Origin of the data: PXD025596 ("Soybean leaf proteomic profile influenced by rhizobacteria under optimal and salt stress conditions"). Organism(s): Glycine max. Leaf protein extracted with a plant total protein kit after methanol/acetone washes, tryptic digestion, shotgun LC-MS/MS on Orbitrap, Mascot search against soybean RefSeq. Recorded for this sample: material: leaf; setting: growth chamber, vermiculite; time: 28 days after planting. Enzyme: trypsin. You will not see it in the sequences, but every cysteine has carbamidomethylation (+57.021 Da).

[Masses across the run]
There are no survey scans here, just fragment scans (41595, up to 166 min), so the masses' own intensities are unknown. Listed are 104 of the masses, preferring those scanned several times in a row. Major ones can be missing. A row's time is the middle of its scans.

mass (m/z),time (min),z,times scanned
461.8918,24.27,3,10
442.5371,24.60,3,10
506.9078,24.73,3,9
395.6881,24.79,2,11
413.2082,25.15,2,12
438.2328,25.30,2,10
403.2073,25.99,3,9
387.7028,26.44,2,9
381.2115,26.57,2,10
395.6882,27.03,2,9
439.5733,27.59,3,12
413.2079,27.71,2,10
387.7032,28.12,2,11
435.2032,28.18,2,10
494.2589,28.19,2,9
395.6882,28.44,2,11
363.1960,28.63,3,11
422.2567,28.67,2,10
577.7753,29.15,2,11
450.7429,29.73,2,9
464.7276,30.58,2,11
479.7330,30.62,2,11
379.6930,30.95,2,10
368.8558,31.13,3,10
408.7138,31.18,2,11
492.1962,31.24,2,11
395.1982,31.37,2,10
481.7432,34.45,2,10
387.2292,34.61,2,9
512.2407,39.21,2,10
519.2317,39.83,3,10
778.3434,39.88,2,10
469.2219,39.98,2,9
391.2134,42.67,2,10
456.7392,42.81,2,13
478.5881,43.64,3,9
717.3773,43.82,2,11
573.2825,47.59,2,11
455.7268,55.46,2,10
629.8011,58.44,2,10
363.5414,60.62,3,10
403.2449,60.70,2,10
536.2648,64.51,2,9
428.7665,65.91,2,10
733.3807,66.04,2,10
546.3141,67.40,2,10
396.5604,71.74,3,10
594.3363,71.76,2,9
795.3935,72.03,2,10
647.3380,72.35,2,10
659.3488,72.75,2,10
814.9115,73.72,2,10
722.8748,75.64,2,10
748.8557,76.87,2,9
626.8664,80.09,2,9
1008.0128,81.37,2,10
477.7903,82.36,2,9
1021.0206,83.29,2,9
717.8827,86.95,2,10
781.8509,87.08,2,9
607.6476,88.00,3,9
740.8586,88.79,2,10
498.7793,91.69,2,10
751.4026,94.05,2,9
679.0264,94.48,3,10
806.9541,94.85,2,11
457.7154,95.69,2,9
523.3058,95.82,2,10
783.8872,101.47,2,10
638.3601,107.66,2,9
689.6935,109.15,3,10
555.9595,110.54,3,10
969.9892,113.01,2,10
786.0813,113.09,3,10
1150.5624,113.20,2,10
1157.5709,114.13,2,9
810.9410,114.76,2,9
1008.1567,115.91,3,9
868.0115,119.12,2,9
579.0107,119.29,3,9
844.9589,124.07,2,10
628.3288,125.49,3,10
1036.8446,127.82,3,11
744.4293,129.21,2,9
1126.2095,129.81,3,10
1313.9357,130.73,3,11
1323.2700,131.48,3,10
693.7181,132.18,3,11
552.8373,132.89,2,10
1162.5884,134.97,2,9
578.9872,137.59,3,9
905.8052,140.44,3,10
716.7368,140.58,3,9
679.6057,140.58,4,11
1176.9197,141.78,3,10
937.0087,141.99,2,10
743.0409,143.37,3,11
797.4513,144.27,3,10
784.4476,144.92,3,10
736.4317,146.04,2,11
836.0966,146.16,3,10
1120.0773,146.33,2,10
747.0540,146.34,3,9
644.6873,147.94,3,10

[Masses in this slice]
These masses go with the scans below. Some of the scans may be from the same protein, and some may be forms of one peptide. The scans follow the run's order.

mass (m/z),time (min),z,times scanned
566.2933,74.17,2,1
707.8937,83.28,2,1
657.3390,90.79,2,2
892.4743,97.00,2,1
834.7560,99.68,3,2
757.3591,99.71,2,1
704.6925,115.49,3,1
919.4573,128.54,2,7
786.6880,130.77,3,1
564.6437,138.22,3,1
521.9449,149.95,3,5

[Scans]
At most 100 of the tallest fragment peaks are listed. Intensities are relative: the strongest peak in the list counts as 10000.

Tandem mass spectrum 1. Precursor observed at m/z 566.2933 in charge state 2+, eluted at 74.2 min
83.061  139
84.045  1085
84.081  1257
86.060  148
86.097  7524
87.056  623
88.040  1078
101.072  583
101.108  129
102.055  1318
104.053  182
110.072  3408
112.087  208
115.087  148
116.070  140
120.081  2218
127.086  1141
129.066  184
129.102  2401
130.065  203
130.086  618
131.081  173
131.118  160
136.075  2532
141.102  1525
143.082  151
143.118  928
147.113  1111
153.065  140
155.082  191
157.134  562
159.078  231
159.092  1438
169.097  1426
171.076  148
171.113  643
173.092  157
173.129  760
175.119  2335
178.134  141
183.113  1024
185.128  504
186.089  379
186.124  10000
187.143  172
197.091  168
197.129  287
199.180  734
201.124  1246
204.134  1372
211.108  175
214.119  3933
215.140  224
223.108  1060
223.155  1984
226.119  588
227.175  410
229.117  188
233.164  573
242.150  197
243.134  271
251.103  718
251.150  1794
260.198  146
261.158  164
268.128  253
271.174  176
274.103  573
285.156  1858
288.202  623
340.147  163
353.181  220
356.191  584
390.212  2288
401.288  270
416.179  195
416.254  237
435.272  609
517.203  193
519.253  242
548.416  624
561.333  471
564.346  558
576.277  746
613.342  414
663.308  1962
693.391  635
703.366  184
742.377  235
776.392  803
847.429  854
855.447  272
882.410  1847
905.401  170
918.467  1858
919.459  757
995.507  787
Putative IDs:
#1 NVAAISGEWGK - 99%
Protein: Thioredoxin domain-containing protein (LOC100795843, I1NBR0)
Ions assigned:
  84.045 imm E-H2O
  84.081 imm K-NH3
  86.097 imm L/I
  87.056 a1
  101.108 imm K
  102.055 imm E
  115.087 int. AA-CO
  129.102 y1-H2O
  130.086 y1-NH3
  143.082 int. AA
  143.118 int. VA-CO
  147.113 y1
  157.134 int. AI-CO
  159.092 imm W
  171.113 int. VA
  173.129 int. IS-CO
  183.113 int. IS-H2O
  185.128 int. AI
  186.124 a2
  197.091 b2-NH3
  201.124 int. IS
  204.134 y2
  214.119 b2
  242.150 int. VAA
  268.128 b3-NH3
  274.103 int. SGE
  285.156 b3
  356.191 b4
  390.212 y3
  519.253 y4
  576.277 y5
  663.308 y6
  742.377 b8
  776.392 y7
  847.429 y8
  918.467 y9

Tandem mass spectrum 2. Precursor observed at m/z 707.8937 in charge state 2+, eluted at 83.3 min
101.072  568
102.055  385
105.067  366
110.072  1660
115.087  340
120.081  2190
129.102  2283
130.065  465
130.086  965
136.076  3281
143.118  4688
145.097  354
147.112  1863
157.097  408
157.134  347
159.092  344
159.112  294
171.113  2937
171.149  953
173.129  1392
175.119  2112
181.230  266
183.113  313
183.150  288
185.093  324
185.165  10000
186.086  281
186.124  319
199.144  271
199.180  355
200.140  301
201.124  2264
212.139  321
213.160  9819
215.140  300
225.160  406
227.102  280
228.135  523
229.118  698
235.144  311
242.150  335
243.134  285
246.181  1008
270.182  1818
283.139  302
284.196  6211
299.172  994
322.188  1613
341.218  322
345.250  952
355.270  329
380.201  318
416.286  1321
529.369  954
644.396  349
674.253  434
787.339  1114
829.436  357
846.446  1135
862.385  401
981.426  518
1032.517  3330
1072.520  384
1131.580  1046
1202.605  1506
Putative IDs:
#1 LVAVGESDDIAVVK - 99%
Protein: magnesium-protoporphyrin IX monomethyl ester (oxidative) cyclase (LOC100805393, I1JMX7)
Ions assigned:
  102.055 imm E
  129.102 y1-H2O
  130.086 y1-NH3
  143.118 int. VA-CO
  147.112 y1
  157.097 int. VG
  171.113 int. VA
  171.149 int. VV-CO
  185.165 a2
  199.144 int. VV
  201.124 int. DI-CO
  213.160 b2
  228.135 int. AVG
  229.118 int. DI
  246.181 y2
  270.182 int. VAV
  284.196 b3
  345.250 y3
  416.286 y4
  529.369 y5
  644.396 y6
  829.436 y8-NH3
  846.446 y8
  1032.517 y10
  1131.580 y11

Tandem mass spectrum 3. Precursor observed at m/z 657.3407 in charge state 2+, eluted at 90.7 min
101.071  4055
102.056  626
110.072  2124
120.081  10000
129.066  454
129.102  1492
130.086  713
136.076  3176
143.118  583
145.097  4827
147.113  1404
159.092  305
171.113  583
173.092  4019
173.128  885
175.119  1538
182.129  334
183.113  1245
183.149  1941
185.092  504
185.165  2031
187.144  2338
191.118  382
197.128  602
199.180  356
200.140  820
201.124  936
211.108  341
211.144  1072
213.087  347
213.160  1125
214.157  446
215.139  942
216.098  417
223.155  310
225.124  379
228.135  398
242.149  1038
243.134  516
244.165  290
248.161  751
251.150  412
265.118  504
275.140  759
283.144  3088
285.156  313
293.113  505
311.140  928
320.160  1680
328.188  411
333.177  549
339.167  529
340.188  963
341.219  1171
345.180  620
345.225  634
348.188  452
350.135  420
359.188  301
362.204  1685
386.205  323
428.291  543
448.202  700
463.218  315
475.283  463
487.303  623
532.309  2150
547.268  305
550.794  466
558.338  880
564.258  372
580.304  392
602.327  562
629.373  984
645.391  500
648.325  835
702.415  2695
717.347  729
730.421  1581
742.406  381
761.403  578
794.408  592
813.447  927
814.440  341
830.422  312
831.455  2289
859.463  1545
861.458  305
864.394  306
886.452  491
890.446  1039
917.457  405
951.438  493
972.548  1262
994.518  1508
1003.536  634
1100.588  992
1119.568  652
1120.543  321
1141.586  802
Putative IDs:
#1 TAFYEGIGLNTK - 99%
Protein: magnesium-protoporphyrin IX monomethyl ester (oxidative) cyclase (LOC100805393, I1JMX7)
Ions assigned:
  102.056 imm E
  120.081 imm F
  129.102 y1-H2O
  130.086 y1-NH3
  136.076 imm Y
  145.097 a2
  147.113 y1
  173.092 b2
  228.135 int. GIG
  248.161 y2
  285.156 int. GLN
  320.160 b3
  345.180 y3-NH3
  350.135 int. YEG
  362.204 y3
  386.205 int. GLNT
  463.218 int. YEGI
  475.283 y4
  532.309 y5
  645.391 y6
  702.415 y7
  813.447 y8-H2O
  831.455 y8
  994.518 y9
  1141.586 y10
Probably mixed in: VLQLETAAGAAIR, 2+, precursor 656.88. Ions: y1 175.119, b2 213.160, b3 341.219, y6 558.338, y7 629.373, y8 730.421, y9 859.463, y10 972.548

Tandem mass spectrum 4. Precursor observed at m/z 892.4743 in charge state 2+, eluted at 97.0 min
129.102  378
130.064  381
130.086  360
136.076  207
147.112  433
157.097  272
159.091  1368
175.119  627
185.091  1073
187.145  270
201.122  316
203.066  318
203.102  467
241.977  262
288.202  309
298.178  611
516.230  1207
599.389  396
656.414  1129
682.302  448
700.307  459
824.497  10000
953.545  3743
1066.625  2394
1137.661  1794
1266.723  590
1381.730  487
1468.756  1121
Putative IDs:
#1 TTLSDEALEPAGPTLIR - 99%
Protein: Thioredoxin domain-containing protein (LOC100795843, I1NBR0)
Ions assigned:
  175.119 y1
  185.091 b2-H2O
  201.122 int. LS
  203.066 int. SD
  203.102 b2
  288.202 y2
  298.178 b3-H2O
  599.389 y5
  656.414 y6
  700.307 b7-H2O
  824.497 y8
  953.545 y9
  1066.625 y10
  1137.661 y11
  1266.723 y12
  1381.730 y13
  1468.756 y14

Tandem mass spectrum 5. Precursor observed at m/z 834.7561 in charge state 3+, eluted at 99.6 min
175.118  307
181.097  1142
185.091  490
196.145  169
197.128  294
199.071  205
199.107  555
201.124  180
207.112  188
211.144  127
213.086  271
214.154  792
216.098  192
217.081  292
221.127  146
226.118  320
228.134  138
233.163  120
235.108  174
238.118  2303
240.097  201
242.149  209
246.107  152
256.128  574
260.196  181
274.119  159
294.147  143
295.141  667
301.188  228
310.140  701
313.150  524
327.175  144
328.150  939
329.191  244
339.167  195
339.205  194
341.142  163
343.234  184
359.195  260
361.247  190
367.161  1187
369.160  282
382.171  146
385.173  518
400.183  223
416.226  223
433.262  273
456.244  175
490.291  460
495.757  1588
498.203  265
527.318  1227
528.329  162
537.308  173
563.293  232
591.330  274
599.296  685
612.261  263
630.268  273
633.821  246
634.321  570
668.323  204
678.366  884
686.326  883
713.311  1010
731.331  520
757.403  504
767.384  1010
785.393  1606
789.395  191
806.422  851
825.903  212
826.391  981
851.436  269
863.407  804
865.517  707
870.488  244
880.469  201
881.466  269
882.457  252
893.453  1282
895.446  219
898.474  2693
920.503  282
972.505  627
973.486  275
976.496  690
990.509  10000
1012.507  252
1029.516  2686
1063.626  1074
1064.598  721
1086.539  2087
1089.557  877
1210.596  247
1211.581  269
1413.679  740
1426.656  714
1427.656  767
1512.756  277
Putative IDs:
#1 FSLNHSVLMGPTEVPSQSTETIK - 99%
Protein: Uncharacterized protein (LOC100816352, I1KQE2)
Ions assigned:
  181.097 int. PT-H2O
  185.091 int. PS
  197.128 int. VP
  199.107 int. PT
  201.124 int. SL
  207.112 a2
  216.098 int. SQ
  228.134 int. LN
  235.108 b2
  238.118 int. GPT-H2O
  256.128 int. GPT
  260.196 y2
  295.141 int. PSQ-H2O
  310.140 int. PTE-H2O
  313.150 int. PSQ
  328.150 int. PTE
  343.234 y3-H2O
  361.247 y3
  385.173 int. GPTE
  400.183 int. PSQS
  490.291 y4
  495.757 y9²⁺
  591.330 y5
  599.296 b5
  630.268 int. PSQSTE
  633.821 b12-H2O²⁺
  634.321 b12-NH3²⁺
  668.323 b6-H2O
  678.366 y6
  686.326 b6
  757.403 a7
  767.384 b7-H2O
  785.393 b7
  789.395 y7-NH3
  806.422 y7
  870.488 a8
  880.469 b8-H2O
  893.453 y8
  898.474 b8
  972.505 y9-H2O
  973.486 y9-NH3
  990.509 y9
  1012.507 b9-NH3
  1029.516 b9
  1086.539 b10
  1413.679 b13
  1512.756 b14
Probably mixed in: QISEFSLGENFSPGR, 2+, precursor 834.40. Ions: y1 175.118, b2 242.149, y3 329.191, y4 416.226, y5 563.293, y13 1426.656

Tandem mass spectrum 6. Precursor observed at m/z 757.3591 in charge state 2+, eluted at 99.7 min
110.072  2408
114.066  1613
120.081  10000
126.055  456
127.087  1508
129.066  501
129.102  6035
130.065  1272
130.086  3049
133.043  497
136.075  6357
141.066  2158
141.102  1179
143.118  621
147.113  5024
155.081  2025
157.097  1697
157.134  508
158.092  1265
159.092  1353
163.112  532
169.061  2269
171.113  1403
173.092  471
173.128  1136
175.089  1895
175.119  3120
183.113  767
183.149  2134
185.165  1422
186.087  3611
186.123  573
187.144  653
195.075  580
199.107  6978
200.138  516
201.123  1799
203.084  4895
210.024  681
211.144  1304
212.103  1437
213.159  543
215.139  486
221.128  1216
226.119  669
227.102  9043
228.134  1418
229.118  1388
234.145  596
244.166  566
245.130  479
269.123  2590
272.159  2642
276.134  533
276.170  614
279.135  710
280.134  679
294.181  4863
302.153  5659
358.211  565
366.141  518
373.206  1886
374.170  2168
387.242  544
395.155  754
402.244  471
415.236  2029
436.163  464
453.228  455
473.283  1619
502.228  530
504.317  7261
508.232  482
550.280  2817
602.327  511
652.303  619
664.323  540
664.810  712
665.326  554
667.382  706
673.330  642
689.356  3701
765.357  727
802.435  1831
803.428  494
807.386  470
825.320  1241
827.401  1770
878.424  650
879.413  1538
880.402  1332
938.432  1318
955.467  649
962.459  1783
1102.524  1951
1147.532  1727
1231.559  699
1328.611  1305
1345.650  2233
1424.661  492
Putative IDs:
#1 ANPEFQCYPIFK - 99%
Protein: magnesium-protoporphyrin IX monomethyl ester (oxidative) cyclase (LOC100805393, I1JMX7)
Ions assigned:
  120.081 imm F
  129.102 y1-H2O
  130.086 y1-NH3
  133.043 imm C(cam)
  136.075 imm Y
  147.113 y1
  158.092 a2
  169.061 b2-NH3
  186.087 b2
  276.170 y2-H2O
  294.181 y2
  358.211 int. PIF
  374.170 int. PEF
  395.155 b4-NH3
  436.163 int. FQC
  502.228 int. PEFQ
  504.317 y4
  664.810 y10²⁺
  667.382 y5
  825.320 int. PEFQCY
  827.401 y6
  938.432 y7-NH3
  955.467 y7
  1102.524 y8
  1231.559 y9
  1328.611 y10
  1424.661 y11-H2O

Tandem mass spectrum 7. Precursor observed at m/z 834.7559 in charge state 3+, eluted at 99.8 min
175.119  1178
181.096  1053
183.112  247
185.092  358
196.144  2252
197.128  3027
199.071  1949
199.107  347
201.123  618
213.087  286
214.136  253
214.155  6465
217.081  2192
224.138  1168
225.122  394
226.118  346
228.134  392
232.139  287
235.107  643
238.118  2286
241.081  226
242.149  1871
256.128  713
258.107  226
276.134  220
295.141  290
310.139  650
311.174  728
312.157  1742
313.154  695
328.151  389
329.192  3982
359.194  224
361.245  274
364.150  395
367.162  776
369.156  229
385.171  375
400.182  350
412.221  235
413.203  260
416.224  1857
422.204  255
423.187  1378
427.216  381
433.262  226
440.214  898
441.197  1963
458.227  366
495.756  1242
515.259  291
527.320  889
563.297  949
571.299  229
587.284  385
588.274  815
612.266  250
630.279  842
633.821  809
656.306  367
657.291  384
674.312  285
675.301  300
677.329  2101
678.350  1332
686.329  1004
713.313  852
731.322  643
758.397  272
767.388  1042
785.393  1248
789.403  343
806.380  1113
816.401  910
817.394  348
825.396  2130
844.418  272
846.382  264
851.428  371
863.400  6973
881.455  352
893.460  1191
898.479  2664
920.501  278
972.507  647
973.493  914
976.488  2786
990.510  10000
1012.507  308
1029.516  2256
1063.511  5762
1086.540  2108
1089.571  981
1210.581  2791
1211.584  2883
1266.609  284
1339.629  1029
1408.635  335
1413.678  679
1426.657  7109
The same precursor as scan 5 and at about the same time. The peaks in common include scan 5's b8, b9, b10, b13, y3, y8, y9 and y9²⁺.
Putative IDs:
#1 FSLNHSVLMGPTEVPSQSTETIK - 90%
Protein: Uncharacterized protein (LOC100816352, I1KQE2)
Ions assigned:
  235.107 b2
  238.118 int. GPT-H2O
  256.128 int. GPT
  310.139 int. PTE-H2O
  328.151 int. PTE
  361.245 y3
  385.171 int. GPTE
  400.182 int. PSQS
  412.221 int. VPSQ
  413.203 int. EVPS
  427.216 int. PTEV
  495.756 y9²⁺
  515.259 b9²⁺
  633.821 b12-H2O²⁺
  686.329 b6
  767.388 b7-H2O
  785.393 b7
  789.403 y7-NH3
  881.455 b8-NH3
  893.460 y8
  898.479 b8
  972.507 y9-H2O
  973.493 y9-NH3
  990.510 y9
  1029.516 b9
  1086.540 b10
  1089.571 y10
  1413.678 b13
Probably mixed in: QISEFSLGENFSPGR, 2+, precursor 834.40. Ions: y1 175.119, y2 232.139, b2 242.149, y3 329.192, y4 416.224, b4 458.227, y5 563.297, y7 806.380, y8 863.400, y9 976.488, y10 1063.511, y11 1210.581, y12 1339.629, y13 1426.657

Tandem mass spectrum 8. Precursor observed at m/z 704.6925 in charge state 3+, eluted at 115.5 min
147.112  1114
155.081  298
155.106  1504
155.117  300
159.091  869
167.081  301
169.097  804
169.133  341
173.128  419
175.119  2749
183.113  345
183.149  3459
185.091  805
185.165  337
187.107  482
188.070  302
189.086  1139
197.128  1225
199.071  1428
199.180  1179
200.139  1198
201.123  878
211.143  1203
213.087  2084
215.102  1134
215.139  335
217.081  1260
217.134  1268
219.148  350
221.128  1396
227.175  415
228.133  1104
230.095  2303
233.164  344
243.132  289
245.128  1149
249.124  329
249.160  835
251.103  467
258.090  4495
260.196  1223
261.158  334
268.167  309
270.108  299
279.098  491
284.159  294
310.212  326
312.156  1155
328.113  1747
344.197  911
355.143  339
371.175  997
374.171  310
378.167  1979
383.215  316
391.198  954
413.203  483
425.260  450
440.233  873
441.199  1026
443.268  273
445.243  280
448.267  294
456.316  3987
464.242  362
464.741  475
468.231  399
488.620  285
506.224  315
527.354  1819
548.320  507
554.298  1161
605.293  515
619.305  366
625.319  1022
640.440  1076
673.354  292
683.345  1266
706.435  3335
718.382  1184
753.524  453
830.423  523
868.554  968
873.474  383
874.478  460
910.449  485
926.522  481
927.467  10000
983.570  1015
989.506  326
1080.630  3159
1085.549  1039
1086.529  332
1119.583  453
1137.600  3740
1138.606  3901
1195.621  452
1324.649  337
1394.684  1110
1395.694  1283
Putative IDs:
#1 VDYLNLPCPIPFEELHR - 99%
Protein: Uncharacterized protein (LOC100816352, I1KQE2)
Ions assigned:
  175.119 y1
  187.107 a2
  215.102 b2
  355.143 int. PCP
  371.175 int. LPC
  374.171 int. PFE
  378.167 b3
  391.198 int. YLN
  425.260 y3
  464.242 y7²⁺
  506.224 int. DYLN
  554.298 y4
  605.293 b5
  683.345 y5
  718.382 b6
  830.423 y6
  910.449 y7-NH3
  927.467 y7
  1119.583 y9-H2O
  1137.600 y9
  1138.606 y9 13C
  1394.684 y11
  1395.694 y11 13C

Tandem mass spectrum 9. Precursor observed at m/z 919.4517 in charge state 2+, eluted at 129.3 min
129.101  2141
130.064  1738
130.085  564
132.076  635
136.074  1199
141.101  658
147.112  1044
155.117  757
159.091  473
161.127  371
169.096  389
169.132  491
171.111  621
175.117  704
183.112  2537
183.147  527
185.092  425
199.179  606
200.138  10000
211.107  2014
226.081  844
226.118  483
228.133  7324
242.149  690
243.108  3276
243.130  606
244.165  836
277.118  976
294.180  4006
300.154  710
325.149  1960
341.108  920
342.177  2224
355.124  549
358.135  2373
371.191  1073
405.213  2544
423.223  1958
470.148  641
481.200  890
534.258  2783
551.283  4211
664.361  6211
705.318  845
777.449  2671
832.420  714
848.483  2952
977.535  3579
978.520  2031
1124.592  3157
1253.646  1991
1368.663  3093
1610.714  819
Putative IDs:
#1 NLNQDEFEALLQEFK - 99%
Protein: magnesium-protoporphyrin IX monomethyl ester (oxidative) cyclase (LOC100805393, I1JMX7)
Ions assigned:
  129.101 y1-H2O
  130.085 y1-NH3
  147.112 y1
  200.138 a2
  211.107 b2-NH3
  228.133 b2
  242.149 int. LQ
  243.108 int. NQ
  277.118 int. EF
  294.180 y2
  325.149 b3-NH3
  342.177 b3
  358.135 int. NQD
  371.191 int. LQE
  405.213 y3-H2O
  423.223 y3
  534.258 y4-NH3
  551.283 y4
  664.361 y5
  777.449 y6
  848.483 y7
  977.535 y8
  1124.592 y9
  1253.646 y10
  1368.663 y11

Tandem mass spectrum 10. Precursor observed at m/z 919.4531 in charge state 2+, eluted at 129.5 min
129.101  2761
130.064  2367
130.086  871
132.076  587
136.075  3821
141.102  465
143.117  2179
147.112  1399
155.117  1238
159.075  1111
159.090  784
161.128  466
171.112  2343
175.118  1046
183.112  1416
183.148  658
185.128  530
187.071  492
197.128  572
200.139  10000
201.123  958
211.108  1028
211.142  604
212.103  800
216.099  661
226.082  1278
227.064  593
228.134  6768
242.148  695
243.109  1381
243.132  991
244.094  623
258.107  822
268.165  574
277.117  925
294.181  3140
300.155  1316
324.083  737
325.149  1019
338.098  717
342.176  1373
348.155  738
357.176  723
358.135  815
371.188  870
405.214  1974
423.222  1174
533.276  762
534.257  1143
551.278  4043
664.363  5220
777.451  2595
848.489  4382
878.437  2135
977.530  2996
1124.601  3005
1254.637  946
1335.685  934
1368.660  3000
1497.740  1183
Same precursor as scan 9 and at about the same time. The peaks in common include that scan's y3, y4, y5, y6, y7, y8, y9 and y11.
Putative IDs:
#1 NLNQDEFEALLQEFK - 99%
Protein: magnesium-protoporphyrin IX monomethyl ester (oxidative) cyclase (LOC100805393, I1JMX7)
Ions assigned:
  129.101 y1-H2O
  130.086 y1-NH3
  147.112 y1
  185.128 int. AL
  200.139 a2
  211.108 b2-NH3
  216.099 int. QD-CO
  228.134 b2
  242.148 int. LQ
  243.109 int. NQ
  244.094 int. QD
  258.107 int. QE
  277.117 int. EF
  294.181 y2
  325.149 b3-NH3
  342.176 b3
  348.155 int. FEA
  358.135 int. NQD
  371.188 int. LQE
  405.214 y3-H2O
  423.222 y3
  533.276 y4-H2O
  534.257 y4-NH3
  551.278 y4
  664.363 y5
  777.451 y6
  848.489 y7
  977.530 y8
  1124.601 y9
  1368.660 y11

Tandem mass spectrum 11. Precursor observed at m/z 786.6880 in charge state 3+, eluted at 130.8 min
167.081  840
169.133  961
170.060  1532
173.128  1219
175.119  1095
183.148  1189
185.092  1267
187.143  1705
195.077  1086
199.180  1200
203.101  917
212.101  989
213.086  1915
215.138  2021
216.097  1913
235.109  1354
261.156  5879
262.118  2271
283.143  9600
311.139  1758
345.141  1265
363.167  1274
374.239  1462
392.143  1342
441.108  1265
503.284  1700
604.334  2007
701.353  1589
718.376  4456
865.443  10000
Putative IDs:
#1 FYTTDFDEMETLFNTEINK - 90%
Protein: magnesium-protoporphyrin IX monomethyl ester (oxidative) cyclase (LOC100805393, I1JMX7)
Ions assigned:
  185.092 int. TT-H2O
  187.143 int. TL-CO
  203.101 int. TT
  215.138 int. TL
  216.097 int. NT
  261.156 y2
  262.118 int. FN
  283.143 a2
  311.139 b2
  345.141 int. NTE
  363.167 int. FNT
  374.239 y3
  392.143 int. FDE
  503.284 y4
  604.334 y5
  701.353 y6-NH3
  718.376 y6
  865.443 y7

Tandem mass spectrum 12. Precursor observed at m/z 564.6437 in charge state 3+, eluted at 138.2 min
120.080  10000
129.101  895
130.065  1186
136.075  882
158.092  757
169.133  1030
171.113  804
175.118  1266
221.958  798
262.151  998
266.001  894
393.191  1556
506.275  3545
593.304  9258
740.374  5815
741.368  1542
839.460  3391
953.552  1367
Putative IDs:
#1 KTNPVVAEIFSLMSR - 99%
Protein: magnesium-protoporphyrin IX monomethyl ester (oxidative) cyclase (LOC100805393, I1JMX7)
Ions assigned:
  120.080 imm F
  158.092 y1-NH3
  171.113 int. VA
  175.118 y1
  262.151 y2
  393.191 y3
  506.275 y4
  593.304 y5
  740.374 y6
  839.460 b8

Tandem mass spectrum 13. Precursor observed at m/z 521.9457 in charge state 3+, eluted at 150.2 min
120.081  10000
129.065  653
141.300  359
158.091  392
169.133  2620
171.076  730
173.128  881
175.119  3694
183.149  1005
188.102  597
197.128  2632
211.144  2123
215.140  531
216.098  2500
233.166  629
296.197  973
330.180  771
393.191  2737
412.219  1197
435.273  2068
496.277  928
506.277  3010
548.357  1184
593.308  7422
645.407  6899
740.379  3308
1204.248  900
Relative to scan 12, this peptide measures about 128.09 Da lighter. Shared peaks include that scan's y1, y3, y4, y5 and y6.
Putative IDs:
#1 TNPVVAEIFSLMSR - 99%
Protein: magnesium-protoporphyrin IX monomethyl ester (oxidative) cyclase (LOC100805393, I1JMX7)
Ions assigned:
  120.081 imm F
  158.091 y1-NH3
  169.133 int. PV-CO
  175.119 y1
  188.102 a2
  197.128 int. PV
  216.098 b2
  296.197 int. PVV
  393.191 y3
  412.219 b4
  496.277 int. PVVAE
  506.277 y4
  593.308 y5
  740.379 y6

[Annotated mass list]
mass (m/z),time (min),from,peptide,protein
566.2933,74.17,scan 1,NVAAISGEWGK,Thioredoxin domain-containing protein (I1NBR0)
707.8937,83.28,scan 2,LVAVGESDDIAVVK,magnesium-protoporphyrin IX monomethyl ester (oxidative) cyclase (I1JMX7)
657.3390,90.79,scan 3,TAFYEGIGLNTK,magnesium-protoporphyrin IX monomethyl ester (oxidative) cyclase (I1JMX7)
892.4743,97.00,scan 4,TTLSDEALEPAGPTLIR,Thioredoxin domain-containing protein (I1NBR0)
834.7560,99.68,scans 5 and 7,FSLNHSVLMGPTEVPSQSTETIK,Uncharacterized protein (I1KQE2)
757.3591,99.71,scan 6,ANPEFQCYPIFK,magnesium-protoporphyrin IX monomethyl ester (oxidative) cyclase (I1JMX7)
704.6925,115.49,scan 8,VDYLNLPCPIPFEELHR,Uncharacterized protein (I1KQE2)
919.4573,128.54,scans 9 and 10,NLNQDEFEALLQEFK,magnesium-protoporphyrin IX monomethyl ester (oxidative) cyclase (I1JMX7)
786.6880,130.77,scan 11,FYTTDFDEMETLFNTEINK,magnesium-protoporphyrin IX monomethyl ester (oxidative) cyclase (I1JMX7)
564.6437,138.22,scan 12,KTNPVVAEIFSLMSR,magnesium-protoporphyrin IX monomethyl ester (oxidative) cyclase (I1JMX7)
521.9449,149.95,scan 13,TNPVVAEIFSLMSR,magnesium-protoporphyrin IX monomethyl ester (oxidative) cyclase (I1JMX7)

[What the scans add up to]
- Scans 1 and 4: 2 peptides of Thioredoxin domain-containing protein (LOC100795843, I1NBR0). These scans cover residues 68-78 and 267-283 of its 1067 residues.
- Scans 2, 3, 6, 9, 10, 11, 12 and 13: 7 peptides of magnesium-protoporphyrin IX monomethyl ester (oxidative) cyclase (LOC100805393, I1JMX7). These scans cover residues 85-118, 174-188, 251-262, 317-328 and 371-384 of its 424 residues.
- Scans 5, 7 and 8: 2 peptides of Uncharacterized protein (LOC100816352, I1KQE2). These scans cover residues 23-39 and 65-87 of its 310 residues.